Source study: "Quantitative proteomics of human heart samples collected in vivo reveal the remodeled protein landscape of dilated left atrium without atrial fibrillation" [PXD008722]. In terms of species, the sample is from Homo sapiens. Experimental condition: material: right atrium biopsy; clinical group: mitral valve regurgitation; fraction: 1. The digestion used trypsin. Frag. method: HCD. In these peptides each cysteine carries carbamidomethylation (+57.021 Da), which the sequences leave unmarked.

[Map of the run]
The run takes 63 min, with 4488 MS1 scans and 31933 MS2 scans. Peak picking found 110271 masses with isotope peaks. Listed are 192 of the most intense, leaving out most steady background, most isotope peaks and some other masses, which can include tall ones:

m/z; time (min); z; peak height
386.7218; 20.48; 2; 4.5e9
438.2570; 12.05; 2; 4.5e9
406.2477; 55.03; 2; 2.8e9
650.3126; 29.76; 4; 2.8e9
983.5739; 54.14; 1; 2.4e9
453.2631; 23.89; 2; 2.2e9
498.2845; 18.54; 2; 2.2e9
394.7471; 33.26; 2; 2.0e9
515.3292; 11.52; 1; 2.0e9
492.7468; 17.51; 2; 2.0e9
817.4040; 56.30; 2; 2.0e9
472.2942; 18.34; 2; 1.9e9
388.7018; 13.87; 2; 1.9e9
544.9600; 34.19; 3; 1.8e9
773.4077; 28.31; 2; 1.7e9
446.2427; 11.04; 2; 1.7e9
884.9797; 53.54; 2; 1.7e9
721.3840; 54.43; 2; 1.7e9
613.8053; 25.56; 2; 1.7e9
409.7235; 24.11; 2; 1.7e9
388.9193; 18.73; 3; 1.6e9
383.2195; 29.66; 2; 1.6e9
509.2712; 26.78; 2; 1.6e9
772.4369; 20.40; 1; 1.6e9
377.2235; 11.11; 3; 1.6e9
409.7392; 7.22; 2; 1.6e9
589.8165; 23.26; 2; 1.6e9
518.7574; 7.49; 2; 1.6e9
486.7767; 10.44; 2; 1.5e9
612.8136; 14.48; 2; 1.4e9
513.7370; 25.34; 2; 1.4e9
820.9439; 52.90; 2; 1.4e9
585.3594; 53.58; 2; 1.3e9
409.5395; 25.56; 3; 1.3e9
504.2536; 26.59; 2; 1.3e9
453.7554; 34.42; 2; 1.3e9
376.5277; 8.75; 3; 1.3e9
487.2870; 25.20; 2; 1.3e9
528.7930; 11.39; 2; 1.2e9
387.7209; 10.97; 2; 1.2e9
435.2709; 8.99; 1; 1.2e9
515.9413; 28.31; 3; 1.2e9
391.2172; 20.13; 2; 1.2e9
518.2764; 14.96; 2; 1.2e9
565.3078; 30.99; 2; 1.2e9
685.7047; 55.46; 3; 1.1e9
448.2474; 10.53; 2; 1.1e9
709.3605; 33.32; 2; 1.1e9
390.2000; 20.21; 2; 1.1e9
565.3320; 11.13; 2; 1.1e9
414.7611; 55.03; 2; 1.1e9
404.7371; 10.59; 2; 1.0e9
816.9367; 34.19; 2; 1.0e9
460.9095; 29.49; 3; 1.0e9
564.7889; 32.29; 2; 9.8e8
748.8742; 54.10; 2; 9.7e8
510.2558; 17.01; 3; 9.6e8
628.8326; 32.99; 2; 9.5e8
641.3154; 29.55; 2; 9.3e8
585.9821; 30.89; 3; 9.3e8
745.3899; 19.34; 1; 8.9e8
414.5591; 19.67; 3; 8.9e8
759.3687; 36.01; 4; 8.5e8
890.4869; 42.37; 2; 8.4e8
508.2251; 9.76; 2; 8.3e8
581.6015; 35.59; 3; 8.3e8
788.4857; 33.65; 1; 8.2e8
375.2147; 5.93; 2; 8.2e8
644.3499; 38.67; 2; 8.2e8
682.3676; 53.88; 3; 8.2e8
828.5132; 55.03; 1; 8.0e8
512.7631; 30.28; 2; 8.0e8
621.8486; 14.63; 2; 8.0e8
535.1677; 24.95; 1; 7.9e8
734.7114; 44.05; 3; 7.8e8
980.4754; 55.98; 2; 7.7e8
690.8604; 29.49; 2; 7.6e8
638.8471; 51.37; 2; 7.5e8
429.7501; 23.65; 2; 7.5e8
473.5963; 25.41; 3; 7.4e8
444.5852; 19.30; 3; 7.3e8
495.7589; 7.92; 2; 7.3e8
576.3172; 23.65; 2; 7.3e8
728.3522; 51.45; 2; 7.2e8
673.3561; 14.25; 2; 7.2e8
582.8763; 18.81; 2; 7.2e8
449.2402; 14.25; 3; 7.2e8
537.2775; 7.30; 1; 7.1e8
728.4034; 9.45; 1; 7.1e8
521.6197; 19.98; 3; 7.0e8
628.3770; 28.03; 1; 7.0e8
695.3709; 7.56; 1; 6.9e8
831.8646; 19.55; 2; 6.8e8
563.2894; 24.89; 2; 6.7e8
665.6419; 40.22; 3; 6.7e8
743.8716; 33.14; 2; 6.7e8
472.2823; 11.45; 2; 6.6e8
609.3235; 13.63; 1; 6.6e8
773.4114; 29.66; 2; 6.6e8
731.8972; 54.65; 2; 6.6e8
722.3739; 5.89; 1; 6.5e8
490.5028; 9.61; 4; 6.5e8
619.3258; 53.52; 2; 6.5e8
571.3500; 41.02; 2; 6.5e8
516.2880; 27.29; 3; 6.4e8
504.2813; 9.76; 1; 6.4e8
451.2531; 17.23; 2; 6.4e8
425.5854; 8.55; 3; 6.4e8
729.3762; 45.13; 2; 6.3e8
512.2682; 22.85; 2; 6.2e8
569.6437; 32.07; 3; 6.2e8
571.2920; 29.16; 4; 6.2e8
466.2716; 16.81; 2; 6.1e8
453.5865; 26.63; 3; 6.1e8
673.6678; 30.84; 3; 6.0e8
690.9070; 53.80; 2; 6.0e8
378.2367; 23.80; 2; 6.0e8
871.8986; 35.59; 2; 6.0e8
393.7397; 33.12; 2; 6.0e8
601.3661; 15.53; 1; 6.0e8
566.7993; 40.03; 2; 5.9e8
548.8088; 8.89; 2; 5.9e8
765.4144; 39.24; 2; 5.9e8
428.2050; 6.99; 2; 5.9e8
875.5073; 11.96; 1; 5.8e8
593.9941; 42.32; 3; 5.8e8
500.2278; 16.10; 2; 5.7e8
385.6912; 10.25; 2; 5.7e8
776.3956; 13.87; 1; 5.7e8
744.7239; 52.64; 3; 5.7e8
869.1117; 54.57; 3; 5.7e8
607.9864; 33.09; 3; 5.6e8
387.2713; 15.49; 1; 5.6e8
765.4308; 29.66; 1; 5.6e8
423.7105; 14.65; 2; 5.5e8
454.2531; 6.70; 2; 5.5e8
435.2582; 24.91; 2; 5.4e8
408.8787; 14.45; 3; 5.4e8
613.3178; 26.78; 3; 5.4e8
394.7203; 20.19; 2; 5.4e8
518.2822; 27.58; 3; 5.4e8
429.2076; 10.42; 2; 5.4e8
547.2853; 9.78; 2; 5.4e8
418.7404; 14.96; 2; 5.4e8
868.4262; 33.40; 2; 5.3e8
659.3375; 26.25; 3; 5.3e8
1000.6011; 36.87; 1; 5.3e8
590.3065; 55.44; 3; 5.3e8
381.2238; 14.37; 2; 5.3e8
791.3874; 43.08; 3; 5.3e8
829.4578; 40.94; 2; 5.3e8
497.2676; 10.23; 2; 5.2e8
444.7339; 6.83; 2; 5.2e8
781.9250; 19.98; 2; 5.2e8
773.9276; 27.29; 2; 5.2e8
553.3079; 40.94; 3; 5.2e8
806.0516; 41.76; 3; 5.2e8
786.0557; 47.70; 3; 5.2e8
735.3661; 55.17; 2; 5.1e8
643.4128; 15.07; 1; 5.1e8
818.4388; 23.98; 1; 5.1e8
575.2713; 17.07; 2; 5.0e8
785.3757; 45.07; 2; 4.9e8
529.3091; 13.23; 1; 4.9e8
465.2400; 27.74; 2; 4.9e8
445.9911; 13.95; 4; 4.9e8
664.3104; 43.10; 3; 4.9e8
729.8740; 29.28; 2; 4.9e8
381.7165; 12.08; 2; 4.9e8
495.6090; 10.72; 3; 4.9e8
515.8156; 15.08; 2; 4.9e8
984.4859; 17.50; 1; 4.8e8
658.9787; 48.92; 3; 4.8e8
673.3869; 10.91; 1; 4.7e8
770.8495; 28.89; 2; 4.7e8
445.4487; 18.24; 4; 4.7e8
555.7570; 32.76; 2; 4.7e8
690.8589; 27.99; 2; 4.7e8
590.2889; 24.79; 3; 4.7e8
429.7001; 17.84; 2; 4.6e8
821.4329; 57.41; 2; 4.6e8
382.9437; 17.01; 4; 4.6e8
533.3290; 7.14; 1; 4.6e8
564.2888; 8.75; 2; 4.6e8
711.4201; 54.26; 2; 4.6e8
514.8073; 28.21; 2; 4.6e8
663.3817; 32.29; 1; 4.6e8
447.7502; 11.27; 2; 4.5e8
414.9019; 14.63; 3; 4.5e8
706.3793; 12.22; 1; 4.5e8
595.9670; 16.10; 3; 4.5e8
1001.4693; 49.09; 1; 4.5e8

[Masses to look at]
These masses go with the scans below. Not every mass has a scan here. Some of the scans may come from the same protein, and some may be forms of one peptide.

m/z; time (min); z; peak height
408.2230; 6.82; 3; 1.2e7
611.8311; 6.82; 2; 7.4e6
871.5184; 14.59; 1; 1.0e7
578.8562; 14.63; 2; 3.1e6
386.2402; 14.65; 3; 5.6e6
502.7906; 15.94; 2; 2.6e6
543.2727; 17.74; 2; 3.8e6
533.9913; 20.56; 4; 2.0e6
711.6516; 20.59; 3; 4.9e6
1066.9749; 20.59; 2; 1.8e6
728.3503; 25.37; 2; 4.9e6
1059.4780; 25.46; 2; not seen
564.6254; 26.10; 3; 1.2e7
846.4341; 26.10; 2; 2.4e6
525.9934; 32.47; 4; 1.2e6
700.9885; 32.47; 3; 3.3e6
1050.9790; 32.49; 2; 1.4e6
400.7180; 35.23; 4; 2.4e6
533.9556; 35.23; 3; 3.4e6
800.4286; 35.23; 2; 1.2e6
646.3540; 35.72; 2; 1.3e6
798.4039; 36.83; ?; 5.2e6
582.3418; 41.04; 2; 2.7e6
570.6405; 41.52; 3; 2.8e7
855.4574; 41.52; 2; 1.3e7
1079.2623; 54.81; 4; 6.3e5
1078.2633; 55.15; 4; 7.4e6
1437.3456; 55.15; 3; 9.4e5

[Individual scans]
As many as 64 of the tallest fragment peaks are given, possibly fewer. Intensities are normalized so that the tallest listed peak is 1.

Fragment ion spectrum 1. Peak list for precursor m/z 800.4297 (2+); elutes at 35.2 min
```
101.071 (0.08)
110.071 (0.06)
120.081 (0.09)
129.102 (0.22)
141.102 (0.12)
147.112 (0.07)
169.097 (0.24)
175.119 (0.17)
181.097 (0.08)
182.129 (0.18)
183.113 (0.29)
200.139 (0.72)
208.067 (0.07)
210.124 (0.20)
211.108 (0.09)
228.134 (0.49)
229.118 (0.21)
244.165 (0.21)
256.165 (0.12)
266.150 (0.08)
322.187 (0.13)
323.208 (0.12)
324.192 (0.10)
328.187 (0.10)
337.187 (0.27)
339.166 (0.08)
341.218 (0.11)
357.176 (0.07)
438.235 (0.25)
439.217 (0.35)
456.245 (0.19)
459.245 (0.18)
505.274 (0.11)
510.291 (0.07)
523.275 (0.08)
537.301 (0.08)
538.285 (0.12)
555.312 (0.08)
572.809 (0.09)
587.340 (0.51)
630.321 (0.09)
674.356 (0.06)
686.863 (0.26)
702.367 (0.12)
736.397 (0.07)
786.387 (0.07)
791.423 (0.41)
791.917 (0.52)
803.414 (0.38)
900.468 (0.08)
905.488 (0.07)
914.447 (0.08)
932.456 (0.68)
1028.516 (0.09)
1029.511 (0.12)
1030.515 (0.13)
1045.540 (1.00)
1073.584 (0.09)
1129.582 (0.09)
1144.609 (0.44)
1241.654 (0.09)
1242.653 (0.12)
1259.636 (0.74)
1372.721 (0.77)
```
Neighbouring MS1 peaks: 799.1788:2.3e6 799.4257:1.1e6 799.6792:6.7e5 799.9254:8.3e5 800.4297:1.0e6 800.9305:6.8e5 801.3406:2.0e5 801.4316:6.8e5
Marked peaks: y1 +R 175.12 | y2 +F 322.19 | y3 +H 459.25 | y4 +K 587.34 | y5 +D 702.37 | y6 +T 803.41 | y7 +E 932.46 | y8 +L 1045.54 | y8 2+ 523.28 | y9 +V 1144.61 | y9 2+ 572.81 | y10 +D 1259.64 | y10 2+ 630.32 | y11 +I 1372.72 | y11 2+ 686.86 | y12 2+ +V 736.40 | b2 +QV 228.13 | b3 +I 341.22 | b4 +D 456.25 | b5 +V 555.31 | y6-NH3 786.39 | y7-H2O 914.45 | y8-NH3 1028.52 | b2-H2O 210.12 | b2-NH3 211.11 | b3-H2O 323.21 | b3-NH3 324.19 | b4-H2O 438.24 | b4-NH3 439.22 | b5-H2O 537.30 | b5-NH3 538.29 | a1 101.07 | a2 200.14 | prec-H2O 2+ 791.42 | prec-NH3 2+ 791.92 | ID internal 229.12 | VID internal 328.19 | Imm-H 110.07 | Imm-F 120.08
Call: QVIDVLETDKHFR
Assignment confidence: 99%
From: Nucleobindin-2 (NUCB2, P80303)

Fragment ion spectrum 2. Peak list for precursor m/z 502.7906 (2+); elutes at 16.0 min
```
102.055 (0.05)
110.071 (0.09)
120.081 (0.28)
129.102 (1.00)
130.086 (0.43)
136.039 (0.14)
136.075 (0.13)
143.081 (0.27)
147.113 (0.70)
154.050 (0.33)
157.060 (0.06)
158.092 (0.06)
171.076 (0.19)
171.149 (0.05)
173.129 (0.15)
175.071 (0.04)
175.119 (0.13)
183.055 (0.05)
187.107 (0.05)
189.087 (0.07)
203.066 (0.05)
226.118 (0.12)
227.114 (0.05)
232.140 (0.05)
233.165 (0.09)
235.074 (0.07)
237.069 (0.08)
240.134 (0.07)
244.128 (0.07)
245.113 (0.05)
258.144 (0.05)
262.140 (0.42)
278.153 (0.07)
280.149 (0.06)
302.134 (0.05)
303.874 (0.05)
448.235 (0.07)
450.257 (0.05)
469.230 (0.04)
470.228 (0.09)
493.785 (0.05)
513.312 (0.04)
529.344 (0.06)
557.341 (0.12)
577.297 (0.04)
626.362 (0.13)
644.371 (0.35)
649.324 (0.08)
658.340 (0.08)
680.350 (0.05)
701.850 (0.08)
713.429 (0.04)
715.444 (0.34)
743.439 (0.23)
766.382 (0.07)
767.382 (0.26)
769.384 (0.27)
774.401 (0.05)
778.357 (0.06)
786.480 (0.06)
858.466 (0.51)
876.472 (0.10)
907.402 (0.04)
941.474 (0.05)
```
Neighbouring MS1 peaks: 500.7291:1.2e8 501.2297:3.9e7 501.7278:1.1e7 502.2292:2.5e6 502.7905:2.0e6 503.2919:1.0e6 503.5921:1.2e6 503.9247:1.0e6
Marked peaks: y1 +K 147.11 | y2 +D 262.14 | y4 +SV 448.24 | b5 557.34 | b6 +S 644.37 | b7 +V 743.44 | b8 +D 858.47 | y1-H2O 129.10 | y1-NH3 130.09 | y2-H2O 244.13 | y2-NH3 245.11 | b2-NH3 227.11 | b6-H2O 626.36 | a5 529.34 | a7 715.44 | prec-H2O 2+ 493.79 | SVD internal 302.13
Call: SRVTISVDK
Assignment confidence: 98%
From: Immunoglobulin heavy variable 4-4 (IGHV4-4, A0A075B6R2)

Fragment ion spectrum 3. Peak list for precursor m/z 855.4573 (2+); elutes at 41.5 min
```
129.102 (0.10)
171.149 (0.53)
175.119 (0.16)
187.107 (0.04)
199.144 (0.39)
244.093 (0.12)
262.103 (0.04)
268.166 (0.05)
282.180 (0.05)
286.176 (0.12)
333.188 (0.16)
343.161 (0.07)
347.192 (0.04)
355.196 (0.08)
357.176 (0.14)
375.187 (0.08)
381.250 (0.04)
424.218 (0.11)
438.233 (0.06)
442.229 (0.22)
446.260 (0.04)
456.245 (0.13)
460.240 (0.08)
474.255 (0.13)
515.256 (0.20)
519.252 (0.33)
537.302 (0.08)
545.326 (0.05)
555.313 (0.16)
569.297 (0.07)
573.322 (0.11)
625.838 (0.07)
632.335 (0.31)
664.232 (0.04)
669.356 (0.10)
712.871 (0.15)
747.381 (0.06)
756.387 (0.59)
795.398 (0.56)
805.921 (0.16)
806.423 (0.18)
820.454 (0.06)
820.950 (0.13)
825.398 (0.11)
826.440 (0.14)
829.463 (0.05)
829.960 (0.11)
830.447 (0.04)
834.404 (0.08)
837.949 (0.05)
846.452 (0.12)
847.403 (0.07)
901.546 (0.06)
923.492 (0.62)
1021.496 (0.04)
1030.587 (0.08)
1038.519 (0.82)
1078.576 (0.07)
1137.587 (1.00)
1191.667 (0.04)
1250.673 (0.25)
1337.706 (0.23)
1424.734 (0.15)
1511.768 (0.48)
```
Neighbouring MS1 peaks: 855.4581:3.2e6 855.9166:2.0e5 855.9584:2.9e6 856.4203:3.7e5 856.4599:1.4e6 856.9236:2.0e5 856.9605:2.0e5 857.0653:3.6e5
Marked peaks: y1 +R 175.12 | y3 +SA 333.19 | y5 +GE 519.25 | y6 +I 632.34 | y7 +Y 795.40 | y8 +K 923.49 | y9 +D 1038.52 | y10 +V 1137.59 | y10 2+ 569.30 | y11 +I 1250.67 | y11 2+ 625.84 | y12 +S 1337.71 | y12 2+ 669.36 | y13 +S 1424.73 | y13 2+ 712.87 | y14 +S 1511.77 | y14 2+ 756.39 | y15 2+ +V 805.92 | b2 +VV 199.14 | b3 +S 286.18 | b5 +SS 460.24 | b6 +I 573.32 | b10 1078.58 | b11 +I 1191.67 | y9-NH3 1021.50 | y14-H2O 2+ 747.38 | b3-H2O 268.17 | b4-H2O 355.20 | b5-H2O 442.23 | b6-H2O 555.31 | a2 171.15 | a6 545.33 | prec-H2O 2+ 846.45 | VS internal 187.11 | SSS-H2O internal 244.09 | SSS internal 262.10 | SSSI internal 375.19 | y15 2+ isotope 806.42
Call: VVSSSIVDKYIGESAR
Assignment confidence: 99%
From: 26S proteasome regulatory subunit 10B (PSMC6, P62333)

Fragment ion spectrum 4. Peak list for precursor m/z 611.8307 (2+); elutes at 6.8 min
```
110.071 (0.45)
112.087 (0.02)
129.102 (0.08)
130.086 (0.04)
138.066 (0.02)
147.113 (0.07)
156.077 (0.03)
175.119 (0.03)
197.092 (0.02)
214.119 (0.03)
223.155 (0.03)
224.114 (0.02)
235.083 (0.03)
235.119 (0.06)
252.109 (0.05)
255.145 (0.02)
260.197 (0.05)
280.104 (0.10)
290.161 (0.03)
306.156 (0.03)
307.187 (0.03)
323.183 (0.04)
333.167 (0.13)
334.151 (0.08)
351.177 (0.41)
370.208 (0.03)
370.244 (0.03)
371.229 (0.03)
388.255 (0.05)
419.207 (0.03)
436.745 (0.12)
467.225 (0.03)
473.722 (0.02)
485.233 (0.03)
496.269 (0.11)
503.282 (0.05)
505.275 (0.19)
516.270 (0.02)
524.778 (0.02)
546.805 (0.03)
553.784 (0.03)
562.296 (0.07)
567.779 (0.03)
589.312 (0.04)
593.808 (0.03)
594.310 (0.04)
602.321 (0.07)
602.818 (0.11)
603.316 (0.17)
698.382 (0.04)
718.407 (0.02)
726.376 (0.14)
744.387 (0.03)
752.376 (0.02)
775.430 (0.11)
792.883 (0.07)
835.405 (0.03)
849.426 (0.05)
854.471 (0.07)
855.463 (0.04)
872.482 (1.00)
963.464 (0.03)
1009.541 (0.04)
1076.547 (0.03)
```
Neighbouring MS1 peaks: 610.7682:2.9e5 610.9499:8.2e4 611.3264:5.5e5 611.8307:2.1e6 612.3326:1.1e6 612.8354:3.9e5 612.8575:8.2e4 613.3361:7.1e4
Marked peaks: y1 +K 147.11 | y2 +L 260.20 | y3 +Q 388.26 | y4 +D 503.28 | y6 +SK 718.41 | y7 +G 775.43 | y8 +P 872.48 | y8 2+ 436.75 | y9 +H 1009.54 | y9 2+ 505.28 | y10 2+ +N 562.30 | b2 +VN 214.12 | b3 +H 351.18 | b8 835.41 | b9 +Q 963.46 | b10 +L 1076.55 | y1-H2O 129.10 | y1-NH3 130.09 | y3-H2O 370.24 | y3-NH3 371.23 | y5-H2O 2+ 307.19 | y8-H2O 854.47 | y8-NH3 855.46 | y9-H2O 2+ 496.27 | y10-NH3 2+ 553.78 | b2-NH3 197.09 | b3-H2O 333.17 | b3-NH3 334.15 | b9-NH3 2+ 473.72 | a3 323.18 | prec-NH3 2+ 603.32 | NH-CO internal 224.11 | HP internal 235.12 | NH internal 252.11 | PGSK internal 370.21 | PGSKD internal 485.23 | Imm-H 110.07
Call: VNHPGSKDQLK
Assignment confidence: 99%
From: Nucleobindin-2 (NUCB2, P80303)

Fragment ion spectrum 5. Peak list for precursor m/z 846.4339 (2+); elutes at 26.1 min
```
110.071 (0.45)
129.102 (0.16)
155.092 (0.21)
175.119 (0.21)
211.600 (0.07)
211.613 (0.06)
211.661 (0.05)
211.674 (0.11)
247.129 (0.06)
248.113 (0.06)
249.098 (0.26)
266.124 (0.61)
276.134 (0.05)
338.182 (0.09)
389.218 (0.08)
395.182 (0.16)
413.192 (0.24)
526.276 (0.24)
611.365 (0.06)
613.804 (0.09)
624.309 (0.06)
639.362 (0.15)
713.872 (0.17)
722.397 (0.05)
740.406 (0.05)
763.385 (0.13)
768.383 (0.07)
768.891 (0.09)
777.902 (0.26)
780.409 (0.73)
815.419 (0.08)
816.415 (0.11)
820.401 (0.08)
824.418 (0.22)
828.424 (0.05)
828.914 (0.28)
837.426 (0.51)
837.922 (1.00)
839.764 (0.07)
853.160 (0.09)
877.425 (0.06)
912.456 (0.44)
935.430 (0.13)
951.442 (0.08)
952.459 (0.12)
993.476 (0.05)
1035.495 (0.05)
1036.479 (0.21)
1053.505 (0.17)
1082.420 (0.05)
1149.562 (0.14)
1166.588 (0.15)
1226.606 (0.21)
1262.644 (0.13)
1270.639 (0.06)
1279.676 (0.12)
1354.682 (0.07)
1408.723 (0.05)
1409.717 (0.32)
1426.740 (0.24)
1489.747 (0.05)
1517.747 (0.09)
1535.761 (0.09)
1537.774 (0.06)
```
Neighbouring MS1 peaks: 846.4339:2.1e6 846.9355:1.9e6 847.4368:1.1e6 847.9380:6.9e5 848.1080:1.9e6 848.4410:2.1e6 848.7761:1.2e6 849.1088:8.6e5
Marked peaks: y1 +R 175.12 | y2 +Y 338.18 | y6 780.41 | y8 +GD 952.46 | y9 +T 1053.51 | y10 +L 1166.59 | y11 +L 1279.68 | y12 +F 1426.74 | y12 2+ 713.87 | y13 2+ +Q 777.90 | b2 +HQ 266.12 | b3 +F 413.19 | b4 +L 526.28 | b5 +L 639.36 | b6 +T 740.41 | b8 +GD 912.46 | b12 1354.68 | b13 +Y 1517.75 | y6-NH3 763.39 | y7-H2O 877.43 | y8-NH3 935.43 | y9-H2O 1035.50 | y9-NH3 1036.48 | y10-NH3 1149.56 | y11-NH3 1262.64 | y12-H2O 1408.72 | y12-NH3 1409.72 | y13-NH3 1537.77 | y13-H2O 2+ 768.89 | b2-H2O 248.11 | b2-NH3 249.10 | b3-H2O 395.18 | b6-H2O 722.40 | a5 611.37 | a13 1489.75 | prec-H2O 2+ 837.43 | prec-NH3 2+ 837.92 | QF internal 276.13 | QFL internal 389.22 | Imm-H 110.07
Call: HQFLLTGDTQGRYR
Assignment confidence: 99%
From: Alpha-1B-glycoprotein (A1BG, P04217)

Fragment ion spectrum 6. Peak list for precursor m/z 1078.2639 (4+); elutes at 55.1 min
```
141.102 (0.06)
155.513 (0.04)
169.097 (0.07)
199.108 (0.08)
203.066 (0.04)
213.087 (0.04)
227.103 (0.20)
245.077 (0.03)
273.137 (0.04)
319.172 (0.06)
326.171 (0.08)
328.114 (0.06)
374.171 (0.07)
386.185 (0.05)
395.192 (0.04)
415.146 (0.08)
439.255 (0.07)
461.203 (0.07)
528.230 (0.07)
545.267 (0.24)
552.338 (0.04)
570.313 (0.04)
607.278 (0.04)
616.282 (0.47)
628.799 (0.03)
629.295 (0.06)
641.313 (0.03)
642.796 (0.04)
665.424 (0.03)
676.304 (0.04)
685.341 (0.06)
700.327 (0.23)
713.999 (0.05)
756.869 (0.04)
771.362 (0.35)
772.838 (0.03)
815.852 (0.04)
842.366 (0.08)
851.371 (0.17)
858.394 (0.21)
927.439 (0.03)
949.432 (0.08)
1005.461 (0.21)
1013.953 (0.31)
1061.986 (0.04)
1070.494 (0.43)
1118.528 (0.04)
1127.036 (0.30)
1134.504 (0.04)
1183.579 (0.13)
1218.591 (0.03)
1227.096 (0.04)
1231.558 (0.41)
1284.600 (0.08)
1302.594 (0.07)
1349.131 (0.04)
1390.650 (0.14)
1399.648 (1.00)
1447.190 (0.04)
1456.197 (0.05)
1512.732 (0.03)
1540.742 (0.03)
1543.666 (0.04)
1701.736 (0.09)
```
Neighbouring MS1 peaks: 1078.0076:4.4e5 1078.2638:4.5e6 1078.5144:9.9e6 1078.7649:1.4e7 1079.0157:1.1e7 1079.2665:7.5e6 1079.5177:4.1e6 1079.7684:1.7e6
Marked peaks: y3 +SGR 319.17 | y5 +PE 545.27 | y5 2+ 273.14 | y7 +PE 771.36 | y7 2+ 386.19 | y8 +S 858.39 | y9 +F 1005.46 | y10 +E 1134.50 | y11 +P 1231.56 | y11 2+ 616.28 | y12 +A 1302.59 | y13 +P 1399.65 | y13 2+ 700.33 | y14 +L 1512.73 | y14 2+ 756.87 | b4 570.31 | b5 +D 685.34 | b7 +NQ 927.44 | b10 2+ +NGW 642.80 | b13 +SGD 1543.67 | b14 2+ +S 815.85 | b15 +A 1701.74 | b15 2+ 851.37 | b17 2+ +PV 949.43 | b18 2+ +E 1013.95 | b18 3+ 676.30 | b19 2+ +L 1070.49 | b19 3+ 714.00 | b20 2+ +I 1127.04 | b21 2+ +L 1183.58 | b22 2+ +S 1227.10 | b24 2+ +DE 1349.13 | b26 2+ +TL 1456.20 | y11-H2O 2+ 607.28 | b15-H2O 2+ 842.37 | b19-NH3 2+ 1061.99 | b20-NH3 2+ 1118.53 | b22-NH3 2+ 1218.59 | b25-H2O 2+ 1390.65 | b26-H2O 2+ 1447.19 | AP-CO internal 141.10 | AP internal 169.10 | PE-CO internal 199.11 | DS internal 203.07 | PE internal 227.10 | DE internal 245.08 | PVE internal 326.17 | PEF internal 374.17 | PAPE internal 395.19 | PVEL internal 439.26 | PEFS internal 461.20 | PVELI internal 552.34 | PAPEFS internal 629.30 | PVELIL internal 665.42
Call: YRLHDNQNGWSGDSAPVELILSDETLPAPEFSPEPESGR
Assignment confidence: 99%
From: Alpha-1B-glycoprotein (A1BG, P04217)

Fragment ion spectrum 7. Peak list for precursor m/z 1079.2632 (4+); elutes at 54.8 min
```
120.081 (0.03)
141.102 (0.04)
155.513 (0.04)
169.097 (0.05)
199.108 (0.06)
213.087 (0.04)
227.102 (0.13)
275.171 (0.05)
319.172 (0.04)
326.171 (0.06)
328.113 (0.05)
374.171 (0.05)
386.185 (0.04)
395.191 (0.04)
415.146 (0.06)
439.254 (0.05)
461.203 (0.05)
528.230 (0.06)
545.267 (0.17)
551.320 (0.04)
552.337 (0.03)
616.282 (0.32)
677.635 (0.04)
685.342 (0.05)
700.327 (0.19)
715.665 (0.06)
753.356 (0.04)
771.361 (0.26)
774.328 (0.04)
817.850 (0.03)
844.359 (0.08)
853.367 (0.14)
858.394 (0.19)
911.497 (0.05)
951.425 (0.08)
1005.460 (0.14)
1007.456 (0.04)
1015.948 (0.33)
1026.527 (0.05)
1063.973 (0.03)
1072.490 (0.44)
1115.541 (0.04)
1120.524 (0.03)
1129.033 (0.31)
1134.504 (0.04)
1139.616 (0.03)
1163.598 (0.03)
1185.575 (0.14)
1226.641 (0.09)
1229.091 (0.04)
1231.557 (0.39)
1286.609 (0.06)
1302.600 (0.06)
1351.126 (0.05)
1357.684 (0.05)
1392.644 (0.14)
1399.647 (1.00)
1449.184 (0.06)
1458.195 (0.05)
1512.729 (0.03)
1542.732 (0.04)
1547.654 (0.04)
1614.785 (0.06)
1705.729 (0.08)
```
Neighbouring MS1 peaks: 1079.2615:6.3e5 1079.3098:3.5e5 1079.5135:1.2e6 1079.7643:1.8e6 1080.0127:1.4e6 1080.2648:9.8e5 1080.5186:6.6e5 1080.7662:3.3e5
Relative to scan 6, the neutral mass is about 4.00 Da heavier. Recurring here: that scan's y9, y10, y11, y11 2+, y12, y13, y13 2+ and y14. Moved by the same mass, divided by the ion's charge: scan 6's b13 to 1547.65, b14 2+ to 817.85, b15 to 1705.73, b15 2+ to 853.37, b17 2+ to 951.43.
Marked peaks: y3 +SGR 319.17 | y5 +PE 545.27 | y7 +PE 771.36 | y7 2+ 386.19 | y8 +S 858.39 | y9 +F 1005.46 | y10 +E 1134.50 | y11 +P 1231.56 | y11 2+ 616.28 | y12 +A 1302.60 | y13 +P 1399.65 | y13 2+ 700.33 | y14 +L 1512.73 | b5 685.34 | b13 1547.65 | b13 2+ 774.33 | b14 2+ +S 817.85 | b15 +A 1705.73 | b15 2+ 853.37 | b17 2+ +PV 951.43 | b18 2+ +E 1015.95 | b18 3+ 677.64 | b19 2+ +L 1072.49 | b20 2+ +I 1129.03 | b21 2+ +L 1185.58 | b22 2+ +S 1229.09 | b23 2+ +D 1286.61 | b24 2+ +E 1351.13 | b26 2+ +TL 1458.20 | y7-H2O 753.36 | b15-H2O 2+ 844.36 | b19-NH3 2+ 1063.97 | b20-NH3 2+ 1120.52 | b25-H2O 2+ 1392.64 | b26-H2O 2+ 1449.18 | AP-CO internal 141.10 | AP internal 169.10 | PE-CO internal 199.11 | PE internal 227.10 | PVE internal 326.17 | PEF internal 374.17 | PAPE internal 395.19 | PVEL internal 439.25 | PEFS internal 461.20 | PVELI internal 552.34 | Imm-F 120.08
Call: YRLHDNQNGW[Trp->Kynurenin]SGDSAPVELILSDETLPAPEFSPEPESGR
Assignment confidence: 80%
Competing matches: other - 20%
From: Alpha-1B-glycoprotein (A1BG, P04217), if the peptide is right

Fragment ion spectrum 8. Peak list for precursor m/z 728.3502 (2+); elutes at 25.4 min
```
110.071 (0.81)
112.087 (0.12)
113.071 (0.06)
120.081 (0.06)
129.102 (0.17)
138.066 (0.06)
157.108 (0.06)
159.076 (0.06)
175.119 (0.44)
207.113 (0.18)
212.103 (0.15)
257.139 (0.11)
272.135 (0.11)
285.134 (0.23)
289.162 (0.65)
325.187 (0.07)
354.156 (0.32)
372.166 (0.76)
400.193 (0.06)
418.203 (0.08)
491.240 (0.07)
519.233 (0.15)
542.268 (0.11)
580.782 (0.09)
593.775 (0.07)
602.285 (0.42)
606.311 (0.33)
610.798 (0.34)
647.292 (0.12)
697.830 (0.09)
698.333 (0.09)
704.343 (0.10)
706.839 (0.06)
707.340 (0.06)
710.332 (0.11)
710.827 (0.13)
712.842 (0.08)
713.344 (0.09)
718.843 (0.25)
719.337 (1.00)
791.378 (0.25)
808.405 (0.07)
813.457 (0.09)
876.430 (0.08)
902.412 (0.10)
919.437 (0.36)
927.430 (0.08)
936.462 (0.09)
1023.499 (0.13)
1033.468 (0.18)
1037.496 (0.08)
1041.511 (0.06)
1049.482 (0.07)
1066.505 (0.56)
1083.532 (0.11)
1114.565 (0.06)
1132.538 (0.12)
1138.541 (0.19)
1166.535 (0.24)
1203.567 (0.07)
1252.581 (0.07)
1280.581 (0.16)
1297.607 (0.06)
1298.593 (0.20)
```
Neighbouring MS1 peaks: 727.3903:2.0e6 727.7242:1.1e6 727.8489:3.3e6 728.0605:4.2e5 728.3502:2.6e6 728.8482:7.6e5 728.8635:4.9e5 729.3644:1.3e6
Marked peaks: y1 +R 175.12 | y2 +N 289.16 | y3 +E 418.20 | y6 +SFR 808.41 | y7 +Q 936.46 | y8 +F 1083.53 | y8 2+ 542.27 | y9 2+ +H 610.80 | b3 +SFH 372.17 | b4 +F 519.23 | b5 +Q 647.29 | b8 +SFR 1037.50 | b9 +E 1166.54 | b10 +N 1280.58 | y1-H2O 157.11 | y2-NH3 272.14 | y3-H2O 400.19 | y5-NH3 704.34 | y6-NH3 791.38 | y7-NH3 919.44 | y8-NH3 1066.51 | y9-NH3 1203.57 | y9-NH3 2+ 602.29 | b3-H2O 354.16 | a2 207.11 | a4 491.24 | a9 1138.54 | a10 1252.58 | prec-H2O 2+ 718.84 | prec-NH3 2+ 719.34 | FH-CO internal 257.14 | FH internal 285.13 | Imm-H 110.07 | Imm-R-NH3 112.09 | Imm-F 120.08
Call: SFHFQSFRENR isolated at M+1
Assignment confidence: 99%
From: Ankyrin-1 (ANK1, P16157)

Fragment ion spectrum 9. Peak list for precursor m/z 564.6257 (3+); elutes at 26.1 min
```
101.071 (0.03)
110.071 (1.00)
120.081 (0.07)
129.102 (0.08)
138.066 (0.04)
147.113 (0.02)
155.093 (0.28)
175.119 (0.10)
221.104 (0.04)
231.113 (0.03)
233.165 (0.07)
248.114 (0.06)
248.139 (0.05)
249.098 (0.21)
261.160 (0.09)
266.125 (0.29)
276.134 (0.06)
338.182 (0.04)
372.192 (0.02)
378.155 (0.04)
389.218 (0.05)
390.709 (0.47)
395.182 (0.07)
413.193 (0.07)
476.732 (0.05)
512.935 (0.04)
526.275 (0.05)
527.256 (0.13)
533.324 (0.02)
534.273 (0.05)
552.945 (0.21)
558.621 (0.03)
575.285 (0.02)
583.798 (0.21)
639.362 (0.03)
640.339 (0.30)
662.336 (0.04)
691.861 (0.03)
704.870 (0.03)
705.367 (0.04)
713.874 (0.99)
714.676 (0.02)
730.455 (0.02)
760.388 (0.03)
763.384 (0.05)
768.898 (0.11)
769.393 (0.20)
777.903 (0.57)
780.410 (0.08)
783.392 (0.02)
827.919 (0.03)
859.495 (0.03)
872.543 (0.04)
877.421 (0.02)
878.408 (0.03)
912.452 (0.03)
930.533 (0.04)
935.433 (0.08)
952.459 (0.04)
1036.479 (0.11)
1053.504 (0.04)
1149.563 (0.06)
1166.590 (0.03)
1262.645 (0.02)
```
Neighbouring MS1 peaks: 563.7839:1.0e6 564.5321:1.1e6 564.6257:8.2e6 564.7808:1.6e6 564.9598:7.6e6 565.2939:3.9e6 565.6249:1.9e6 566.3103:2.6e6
The same neutral mass as scan 5, in a different charge state and at about the same time. Shared peaks include that scan's y1, y2, y6, y8, y9, y10, y12 2+ and y13 2+.
Marked peaks: y1 +R 175.12 | y2 +Y 338.18 | y6 780.41 | y6 2+ 390.71 | y8 +GD 952.46 | y8 2+ 476.73 | y9 +T 1053.50 | y9 2+ 527.26 | y10 +L 1166.59 | y10 2+ 583.80 | y11 2+ +L 640.34 | y12 2+ +F 713.87 | y13 2+ +Q 777.90 | b2 +HQ 266.13 | b3 +F 413.19 | b4 +L 526.28 | b5 +L 639.36 | b8 +TGD 912.45 | y4-NH3 534.27 | y5-NH3 662.34 | y6-NH3 763.38 | y7-H2O 877.42 | y7-NH3 878.41 | y8-NH3 935.43 | y9-NH3 1036.48 | y10-NH3 1149.56 | y10-NH3 2+ 575.29 | y11-NH3 1262.65 | y12-H2O 2+ 704.87 | y12-NH3 2+ 705.37 | y13-H2O 2+ 768.90 | y13-NH3 2+ 769.39 | b2-H2O 248.11 | b2-NH3 249.10 | b3-H2O 395.18 | prec-H2O 3+ 558.62 | FL-CO internal 233.17 | QF-CO internal 248.14 | FL internal 261.16 | QF internal 276.13 | QFL internal 389.22 | Imm-Q 101.07 | Imm-H 110.07 | Imm-F 120.08
Call: HQFLLTGDTQGRYR
Assignment confidence: 99%
From: Alpha-1B-glycoprotein (A1BG, P04217)

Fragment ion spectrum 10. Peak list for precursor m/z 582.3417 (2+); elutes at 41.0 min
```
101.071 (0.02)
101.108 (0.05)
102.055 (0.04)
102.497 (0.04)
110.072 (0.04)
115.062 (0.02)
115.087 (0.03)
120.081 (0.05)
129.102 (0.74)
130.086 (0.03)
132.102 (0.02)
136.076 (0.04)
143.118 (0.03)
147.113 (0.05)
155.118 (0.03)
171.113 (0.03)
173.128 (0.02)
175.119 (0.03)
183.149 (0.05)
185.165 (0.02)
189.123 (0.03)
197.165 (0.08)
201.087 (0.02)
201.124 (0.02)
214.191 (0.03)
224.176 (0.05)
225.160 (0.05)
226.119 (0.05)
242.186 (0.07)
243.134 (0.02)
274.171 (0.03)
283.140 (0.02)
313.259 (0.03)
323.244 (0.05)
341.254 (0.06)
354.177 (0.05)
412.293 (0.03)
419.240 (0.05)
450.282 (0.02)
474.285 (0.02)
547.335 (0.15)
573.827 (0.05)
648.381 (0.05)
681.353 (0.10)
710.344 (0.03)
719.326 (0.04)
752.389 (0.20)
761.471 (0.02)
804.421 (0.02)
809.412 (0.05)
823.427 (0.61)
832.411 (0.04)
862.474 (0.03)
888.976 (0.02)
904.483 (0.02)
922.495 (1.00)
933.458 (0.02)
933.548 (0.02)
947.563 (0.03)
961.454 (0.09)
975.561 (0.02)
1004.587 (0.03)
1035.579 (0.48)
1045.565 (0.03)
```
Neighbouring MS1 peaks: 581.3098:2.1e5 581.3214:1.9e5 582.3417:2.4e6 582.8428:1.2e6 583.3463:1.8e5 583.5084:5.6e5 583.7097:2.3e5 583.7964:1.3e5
Marked peaks: y1 +R 175.12 | y6 823.43 | y7 +V 922.50 | y8 +L 1035.58 | b2 +KL 242.19 | b3 +V 341.25 | y7-H2O 904.48 | b2-H2O 224.18 | b2-NH3 225.16 | b3-H2O 323.24 | a1 101.11 | a2 214.19 | a3 313.26 | prec-NH3 2+ 573.83 | Imm-E 102.06 | Imm-Y 136.08
Call: KLVYEKDLR
Assignment confidence: 75%
Competing matches: other - 25%
From: Glucosylceramide transporter ABCA12 (ABCA12, Q86UK0), if the peptide is right

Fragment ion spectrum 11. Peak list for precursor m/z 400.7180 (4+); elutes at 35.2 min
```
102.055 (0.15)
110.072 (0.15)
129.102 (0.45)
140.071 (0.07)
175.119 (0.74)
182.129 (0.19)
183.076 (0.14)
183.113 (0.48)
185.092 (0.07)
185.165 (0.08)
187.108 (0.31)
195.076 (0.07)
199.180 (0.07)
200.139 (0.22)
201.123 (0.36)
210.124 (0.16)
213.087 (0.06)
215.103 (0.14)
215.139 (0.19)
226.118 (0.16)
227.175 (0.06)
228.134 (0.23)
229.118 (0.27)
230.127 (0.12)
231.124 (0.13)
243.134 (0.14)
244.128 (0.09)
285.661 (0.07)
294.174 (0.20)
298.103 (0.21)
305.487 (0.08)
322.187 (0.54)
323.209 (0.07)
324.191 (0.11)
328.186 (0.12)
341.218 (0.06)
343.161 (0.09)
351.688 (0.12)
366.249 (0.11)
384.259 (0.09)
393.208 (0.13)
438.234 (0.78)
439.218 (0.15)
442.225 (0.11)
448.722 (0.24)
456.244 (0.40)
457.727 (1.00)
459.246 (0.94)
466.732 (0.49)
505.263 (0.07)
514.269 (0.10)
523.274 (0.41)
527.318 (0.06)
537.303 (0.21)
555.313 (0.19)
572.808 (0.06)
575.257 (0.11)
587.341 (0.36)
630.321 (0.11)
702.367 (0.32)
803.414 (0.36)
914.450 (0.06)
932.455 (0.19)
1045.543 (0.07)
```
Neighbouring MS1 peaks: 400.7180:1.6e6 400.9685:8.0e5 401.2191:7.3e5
Same neutral mass as scan 1, at another charge and at about the same time. The peaks in common include that scan's y4, y5, y6, y7, y8, y8 2+, y9 2+ and y10 2+.
Marked peaks: y1 +R 175.12 | y2 +F 322.19 | y3 +H 459.25 | y3 2+ 230.13 | y4 +K 587.34 | y4 2+ 294.17 | y5 +D 702.37 | y5 2+ 351.69 | y6 +T 803.41 | y7 +E 932.46 | y7 2+ 466.73 | y8 +L 1045.54 | y8 2+ 523.27 | y9 2+ +V 572.81 | y10 2+ +D 630.32 | b2 +QV 228.13 | b3 +I 341.22 | b4 +D 456.24 | b5 +V 555.31 | y4-NH3 2+ 285.66 | y6-H2O 2+ 393.21 | y7-H2O 914.45 | y7-H2O 2+ 457.73 | y8-H2O 2+ 514.27 | b2-H2O 210.12 | b3-H2O 323.21 | b3-NH3 324.19 | b4-H2O 438.23 | b4-NH3 439.22 | b5-H2O 537.30 | a2 200.14 | a5 527.32 | DV-CO internal 187.11 | ID-CO internal 201.12 | DV internal 215.10 | LE-CO internal 215.14 | ID internal 229.12 | LE internal 243.13 | DK internal 244.13 | VID internal 328.19 | Imm-E 102.06 | Imm-H 110.07
Call: QVIDVLETDKHFR
Assignment confidence: 99%
From: Nucleobindin-2 (NUCB2, P80303)

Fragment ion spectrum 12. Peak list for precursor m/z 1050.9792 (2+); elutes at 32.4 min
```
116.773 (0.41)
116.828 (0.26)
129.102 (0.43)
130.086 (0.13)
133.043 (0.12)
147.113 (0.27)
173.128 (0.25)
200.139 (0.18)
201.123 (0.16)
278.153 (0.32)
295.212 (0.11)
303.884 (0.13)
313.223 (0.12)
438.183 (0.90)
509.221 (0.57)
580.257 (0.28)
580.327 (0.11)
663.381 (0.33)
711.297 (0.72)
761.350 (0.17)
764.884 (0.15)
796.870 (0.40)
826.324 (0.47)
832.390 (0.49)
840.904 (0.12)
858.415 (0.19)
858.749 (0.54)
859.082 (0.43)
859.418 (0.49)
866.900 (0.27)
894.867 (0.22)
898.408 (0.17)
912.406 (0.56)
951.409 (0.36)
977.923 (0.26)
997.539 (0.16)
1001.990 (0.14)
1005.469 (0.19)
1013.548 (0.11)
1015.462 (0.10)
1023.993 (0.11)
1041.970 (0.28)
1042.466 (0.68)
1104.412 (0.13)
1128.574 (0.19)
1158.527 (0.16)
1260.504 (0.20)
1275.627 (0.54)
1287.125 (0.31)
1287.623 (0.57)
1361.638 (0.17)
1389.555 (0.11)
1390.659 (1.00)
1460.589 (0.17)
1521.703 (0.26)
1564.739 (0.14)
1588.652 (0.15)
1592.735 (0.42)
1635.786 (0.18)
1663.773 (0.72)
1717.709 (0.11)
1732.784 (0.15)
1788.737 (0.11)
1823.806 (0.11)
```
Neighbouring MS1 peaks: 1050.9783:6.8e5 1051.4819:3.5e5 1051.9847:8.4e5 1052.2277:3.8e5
Marked peaks: y1 +K 147.11 | y2 +M 278.15 | y3 +C 438.18 | y4 +A 509.22 | y5 +A 580.26 | y6 +M 711.30 | y7 +D 826.32 | y9 +YD 1104.41 | y10 +R 1260.50 | y11 +E 1389.56 | y12 +A 1460.59 | y13 +Q 1588.65 | y14 +E 1717.71 | y15 +A 1788.74 | y15 2+ 894.87 | y16 2+ +L 951.41 | y17 2+ +K 1015.46 | b2 +AK 200.14 | b3 +L 313.22 | b9 997.54 | b11 +YD 1275.63 | b12 +D 1390.66 | b13 +M 1521.70 | b13 2+ 761.35 | b14 +A 1592.74 | b14 2+ 796.87 | b15 +A 1663.77 | b15 2+ 832.39 | b16 +C 1823.81 | b16 2+ 912.41 | b17 2+ +M 977.92 | y1-H2O 129.10 | y1-NH3 130.09 | b3-H2O 295.21 | a14 1564.74 | a15 1635.79 | prec-H2O 2+ 1041.97 | prec-NH3 2+ 1042.47 | Imm-C(cam) 133.04
Call: AKLAEQAERYDDMAACMK
Assignment confidence: 99%
From: 14-3-3 protein zeta/delta (YWHAZ, P63104)

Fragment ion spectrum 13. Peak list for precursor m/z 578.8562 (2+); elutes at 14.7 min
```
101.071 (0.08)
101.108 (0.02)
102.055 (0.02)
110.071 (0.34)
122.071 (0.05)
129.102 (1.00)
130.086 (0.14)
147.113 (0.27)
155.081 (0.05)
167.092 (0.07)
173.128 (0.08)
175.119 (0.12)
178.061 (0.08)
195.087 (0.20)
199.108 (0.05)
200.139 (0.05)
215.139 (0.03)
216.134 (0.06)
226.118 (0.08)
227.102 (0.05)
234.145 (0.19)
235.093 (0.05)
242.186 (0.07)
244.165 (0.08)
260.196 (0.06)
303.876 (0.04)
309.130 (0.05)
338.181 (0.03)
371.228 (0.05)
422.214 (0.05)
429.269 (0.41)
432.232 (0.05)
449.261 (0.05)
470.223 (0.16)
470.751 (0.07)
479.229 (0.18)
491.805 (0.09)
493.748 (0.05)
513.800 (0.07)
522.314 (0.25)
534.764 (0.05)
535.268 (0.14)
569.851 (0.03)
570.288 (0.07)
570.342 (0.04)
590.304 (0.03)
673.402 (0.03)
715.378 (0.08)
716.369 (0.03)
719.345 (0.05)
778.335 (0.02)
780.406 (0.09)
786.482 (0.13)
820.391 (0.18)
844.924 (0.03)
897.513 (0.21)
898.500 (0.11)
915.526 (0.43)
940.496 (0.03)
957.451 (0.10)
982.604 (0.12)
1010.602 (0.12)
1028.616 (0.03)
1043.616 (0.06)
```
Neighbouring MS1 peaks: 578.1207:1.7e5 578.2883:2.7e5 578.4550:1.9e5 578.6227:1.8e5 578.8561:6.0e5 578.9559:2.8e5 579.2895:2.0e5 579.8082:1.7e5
Marked peaks: y1 +K 147.11 | y2 +L 260.20 | y5 +REQ 673.40 | y6 +L 786.48 | y7 +E 915.53 | y8 +K 1043.62 | y8 2+ 522.31 | b2 +LK 242.19 | b3 +E 371.23 | b7 897.51 | b7 2+ 449.26 | b8 +L 1010.60 | y1-H2O 129.10 | y1-NH3 130.09 | y7-NH3 898.50 | y8-NH3 2+ 513.80 | b4-NH3 2+ 234.15 | a8 982.60 | prec-H2O 2+ 569.85 | prec-NH3 2+ 570.34 | Imm-Q 101.07 | Imm-K 101.11 | Imm-E 102.06
Call: LKELREQLK
Assignment confidence: 95%
From: 26S proteasome regulatory subunit 10B (PSMC6, P62333)
Probably co-isolated: TVHTEWTQR, 2+, precursor 579.29. Ions: y1 175.12 | b3 338.18 | y4 590.30 | y5 719.35 | y6 820.39 | y7 957.45

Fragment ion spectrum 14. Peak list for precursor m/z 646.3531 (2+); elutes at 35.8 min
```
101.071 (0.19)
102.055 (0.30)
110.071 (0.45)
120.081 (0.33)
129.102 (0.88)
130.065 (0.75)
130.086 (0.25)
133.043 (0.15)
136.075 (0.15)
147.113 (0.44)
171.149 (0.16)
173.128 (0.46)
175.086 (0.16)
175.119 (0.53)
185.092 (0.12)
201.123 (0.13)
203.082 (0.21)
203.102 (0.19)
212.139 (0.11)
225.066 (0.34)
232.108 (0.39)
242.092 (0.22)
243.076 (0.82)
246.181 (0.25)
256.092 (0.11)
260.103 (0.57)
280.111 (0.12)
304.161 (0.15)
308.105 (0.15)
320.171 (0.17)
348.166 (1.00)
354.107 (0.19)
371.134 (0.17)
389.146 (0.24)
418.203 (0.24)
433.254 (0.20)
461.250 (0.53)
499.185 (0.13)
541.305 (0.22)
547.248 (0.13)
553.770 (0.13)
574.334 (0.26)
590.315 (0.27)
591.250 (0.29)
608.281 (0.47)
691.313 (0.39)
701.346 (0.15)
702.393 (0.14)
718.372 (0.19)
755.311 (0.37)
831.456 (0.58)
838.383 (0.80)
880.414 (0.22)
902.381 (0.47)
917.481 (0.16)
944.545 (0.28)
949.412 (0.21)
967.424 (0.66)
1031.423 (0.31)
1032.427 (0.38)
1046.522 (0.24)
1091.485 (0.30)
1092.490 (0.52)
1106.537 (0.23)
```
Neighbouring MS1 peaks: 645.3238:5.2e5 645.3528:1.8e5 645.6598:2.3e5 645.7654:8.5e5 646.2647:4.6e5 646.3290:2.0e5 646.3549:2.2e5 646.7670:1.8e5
Marked peaks: y1 +K 147.11 | y5 590.32 | y6 +Q 718.37 | y7 +L 831.46 | b4 461.25 | b5 +L 574.33 | b6 +Q 702.39 | y1-H2O 129.10 | y1-NH3 130.09 | y6-NH3 701.35 | a4 433.25 | Imm-Q 101.07 | Imm-F 120.08
Call: KFQGLQQTVDK
Assignment confidence: 55%
Competing matches: other - 45%
From: Cubilin (CUBN, O60494), if the peptide is right

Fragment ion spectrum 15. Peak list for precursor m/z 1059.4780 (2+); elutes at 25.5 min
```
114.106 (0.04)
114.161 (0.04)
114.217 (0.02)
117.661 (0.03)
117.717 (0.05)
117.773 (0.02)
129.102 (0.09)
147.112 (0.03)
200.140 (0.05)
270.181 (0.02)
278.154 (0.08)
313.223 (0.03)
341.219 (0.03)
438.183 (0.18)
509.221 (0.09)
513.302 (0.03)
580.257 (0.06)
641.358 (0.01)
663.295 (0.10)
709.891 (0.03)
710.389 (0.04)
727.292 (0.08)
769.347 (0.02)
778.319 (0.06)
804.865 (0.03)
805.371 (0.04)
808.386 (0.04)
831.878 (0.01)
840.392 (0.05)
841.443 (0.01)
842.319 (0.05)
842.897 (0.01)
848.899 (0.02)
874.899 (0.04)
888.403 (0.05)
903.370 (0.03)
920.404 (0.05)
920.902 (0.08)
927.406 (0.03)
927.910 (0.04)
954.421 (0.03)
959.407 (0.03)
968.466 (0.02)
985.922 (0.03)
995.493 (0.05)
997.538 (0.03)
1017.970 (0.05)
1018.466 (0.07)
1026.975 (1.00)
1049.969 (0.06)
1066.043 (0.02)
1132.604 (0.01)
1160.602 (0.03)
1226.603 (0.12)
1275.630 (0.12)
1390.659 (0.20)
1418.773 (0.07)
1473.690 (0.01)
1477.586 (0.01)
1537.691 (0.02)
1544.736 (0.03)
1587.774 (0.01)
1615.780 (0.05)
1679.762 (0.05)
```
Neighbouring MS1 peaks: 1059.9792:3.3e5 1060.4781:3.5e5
Marked peaks: y1 +K 147.11 | y2 +M 278.15 | y3 +C 438.18 | y4 +A 509.22 | y5 +A 580.26 | y6 +M[Oxidation] 727.29 | y7 +D 842.32 | y16 2+ 959.41 | b2 +AK 200.14 | b3 +L 313.22 | b5 +AE 513.30 | b6 +Q 641.36 | b8 +AE 841.44 | b9 +R 997.54 | b10 +Y 1160.60 | b11 +D 1275.63 | b12 +D 1390.66 | b13 +M[Oxidation] 1537.69 | b13 2+ 769.35 | b14 2+ +A 804.87 | b15 +A 1679.76 | b15 2+ 840.39 | b16 2+ +C 920.40 | b17 2+ +M 985.92 | y1-H2O 129.10 | y6-CH4SO 663.30 | y7-CH4SO 778.32 | y16-CH4SO 2+ 927.41 | b13-CH4SO 1473.69 | b14-CH4SO 1544.74 | b15-NH3 2+ 831.88 | a10 1132.60 | prec-CH4SO 2+ 1026.98 | prec-H2O 2+ 1049.97 | b14 2+ isotope 805.37 | b16 2+ isotope 920.90 | y16-CH4SO 2+ isotope 927.91
Call: AKLAEQAERYDDM[Oxidation]AACMK isolated at M+1
Assignment confidence: 99%
From: 14-3-3 protein zeta/delta (YWHAZ, P63104)

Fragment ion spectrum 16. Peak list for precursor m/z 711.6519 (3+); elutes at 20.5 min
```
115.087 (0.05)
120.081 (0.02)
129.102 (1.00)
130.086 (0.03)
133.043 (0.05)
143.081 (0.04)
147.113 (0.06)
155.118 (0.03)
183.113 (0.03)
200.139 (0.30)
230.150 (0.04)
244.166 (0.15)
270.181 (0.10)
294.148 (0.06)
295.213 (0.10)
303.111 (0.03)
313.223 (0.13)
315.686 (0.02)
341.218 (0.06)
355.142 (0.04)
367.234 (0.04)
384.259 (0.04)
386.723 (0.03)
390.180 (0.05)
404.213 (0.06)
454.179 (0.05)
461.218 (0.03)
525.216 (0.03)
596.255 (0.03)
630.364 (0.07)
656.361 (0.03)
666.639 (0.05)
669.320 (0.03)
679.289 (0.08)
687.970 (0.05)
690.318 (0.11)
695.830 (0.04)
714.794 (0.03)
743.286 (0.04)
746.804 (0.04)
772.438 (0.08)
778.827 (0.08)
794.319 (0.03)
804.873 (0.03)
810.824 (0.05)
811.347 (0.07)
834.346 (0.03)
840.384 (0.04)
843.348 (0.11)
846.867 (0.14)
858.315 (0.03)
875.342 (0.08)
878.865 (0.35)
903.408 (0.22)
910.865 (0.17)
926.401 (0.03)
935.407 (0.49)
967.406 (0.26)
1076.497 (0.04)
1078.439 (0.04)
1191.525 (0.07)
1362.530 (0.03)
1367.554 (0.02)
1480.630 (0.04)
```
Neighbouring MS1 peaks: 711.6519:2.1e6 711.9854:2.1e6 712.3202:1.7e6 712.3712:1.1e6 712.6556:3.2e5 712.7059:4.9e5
Against scan 12, this peptide measures about 31.99 Da heavier. Recurring here: scan 12's b2, b3 and y1. Moved by the same mass, divided by the ion's charge: scan 12's y6 to 743.29, y7 to 858.32, y15 2+ to 910.87, y16 2+ to 967.41.
Marked peaks: y1 +K 147.11 | y2 +M[Oxidation] 294.15 | y3 +C 454.18 | y4 +A 525.22 | y5 +A 596.26 | y6 +M[Oxidation] 743.29 | y7 +D 858.32 | y13 2+ 810.82 | y14 2+ +E 875.34 | y15 2+ +A 910.87 | y16 2+ +L 967.41 | y17 3+ +K 687.97 | b2 +AK 200.14 | b3 +L 313.22 | b4 +A 384.26 | b12 2+ 695.83 | b14 2+ +M[Oxidation]A 804.87 | b15 2+ +A 840.38 | y1-H2O 129.10 | y1-NH3 130.09 | y2-CH4SO 230.15 | y3-CH4SO 390.18 | y4-CH4SO 461.22 | y6-CH4SO 679.29 | y7-CH4SO 794.32 | y13-CH4SO 2+ 778.83 | y14-CH4SO 2+ 843.35 | y15-CH4SO 2+ 878.87 | y16-CH4SO 2+ 935.41 | b2-NH3 183.11 | b3-H2O 295.21 | b4-NH3 367.23 | prec-CH4SO 3+ 690.32 | AAC internal 303.11 | Imm-C(cam) 133.04
Call: AKLAEQAERYDDM[Oxidation]AACM[Oxidation]K
Assignment confidence: 99%
From: 14-3-3 protein zeta/delta (YWHAZ, P63104)

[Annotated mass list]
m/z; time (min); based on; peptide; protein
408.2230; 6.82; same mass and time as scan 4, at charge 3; VNHPGSKDQLK; NUCB2
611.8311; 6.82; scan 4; VNHPGSKDQLK; NUCB2
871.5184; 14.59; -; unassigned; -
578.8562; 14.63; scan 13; LKELREQLK; PSMC6
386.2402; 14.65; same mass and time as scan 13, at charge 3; LKELREQLK; PSMC6
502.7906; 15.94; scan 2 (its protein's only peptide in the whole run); SRVTISVDK; IGHV4-4 (rests on one peptide)
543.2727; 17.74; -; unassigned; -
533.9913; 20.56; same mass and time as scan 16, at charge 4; AKLAEQAERYDDM[Oxidation]AACM[Oxidation]K; YWHAZ
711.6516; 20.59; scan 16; AKLAEQAERYDDM[Oxidation]AACM[Oxidation]K; YWHAZ
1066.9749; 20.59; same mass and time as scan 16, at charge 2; AKLAEQAERYDDM[Oxidation]AACM[Oxidation]K; YWHAZ
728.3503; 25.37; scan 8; SFHFQSFRENR isolated at M+1; ANK1
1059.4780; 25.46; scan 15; AKLAEQAERYDDM[Oxidation]AACMK isolated at M+1; YWHAZ
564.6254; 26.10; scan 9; HQFLLTGDTQGRYR; A1BG
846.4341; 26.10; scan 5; HQFLLTGDTQGRYR; A1BG
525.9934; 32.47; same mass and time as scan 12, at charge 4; AKLAEQAERYDDMAACMK; YWHAZ
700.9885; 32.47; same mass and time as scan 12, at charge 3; AKLAEQAERYDDMAACMK; YWHAZ
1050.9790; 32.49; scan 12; AKLAEQAERYDDMAACMK; YWHAZ
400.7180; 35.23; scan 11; QVIDVLETDKHFR; NUCB2
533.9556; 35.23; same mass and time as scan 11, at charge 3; QVIDVLETDKHFR; NUCB2
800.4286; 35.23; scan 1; QVIDVLETDKHFR; NUCB2
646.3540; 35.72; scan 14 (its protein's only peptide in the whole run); KFQGLQQTVDK (uncertain); CUBN, if the peptide is right (rests on one peptide)
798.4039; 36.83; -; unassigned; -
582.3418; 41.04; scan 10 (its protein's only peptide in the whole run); KLVYEKDLR (uncertain); ABCA12, if the peptide is right (rests on one peptide)
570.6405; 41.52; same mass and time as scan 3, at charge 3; VVSSSIVDKYIGESAR; PSMC6
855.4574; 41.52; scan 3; VVSSSIVDKYIGESAR; PSMC6
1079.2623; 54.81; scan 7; YRLHDNQNGW[Trp->Kynurenin]SGDSAPVELILSDETLPAPEFSPEPESGR (uncertain); A1BG, if the peptide is right
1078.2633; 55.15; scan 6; YRLHDNQNGWSGDSAPVELILSDETLPAPEFSPEPESGR; A1BG
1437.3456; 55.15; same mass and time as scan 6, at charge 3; YRLHDNQNGWSGDSAPVELILSDETLPAPEFSPEPESGR; A1BG

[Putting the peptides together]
- Scans 1, 4 and 11: 2 peptides of Nucleobindin-2 (NUCB2, P80303). These scans cover residues 60-72 and 220-230 of its 420 residues.
- Scans 3 and 13: 2 peptides of 26S proteasome regulatory subunit 10B (PSMC6, P62333). These scans cover residues 26-34 and 198-213 of its 389 residues.
- Scans 5, 6 and 9: 2 peptides of Alpha-1B-glycoprotein (A1BG, P04217). These scans cover residues 79-92 and 281-319 of its 495 residues. Scan 7 may belong here too.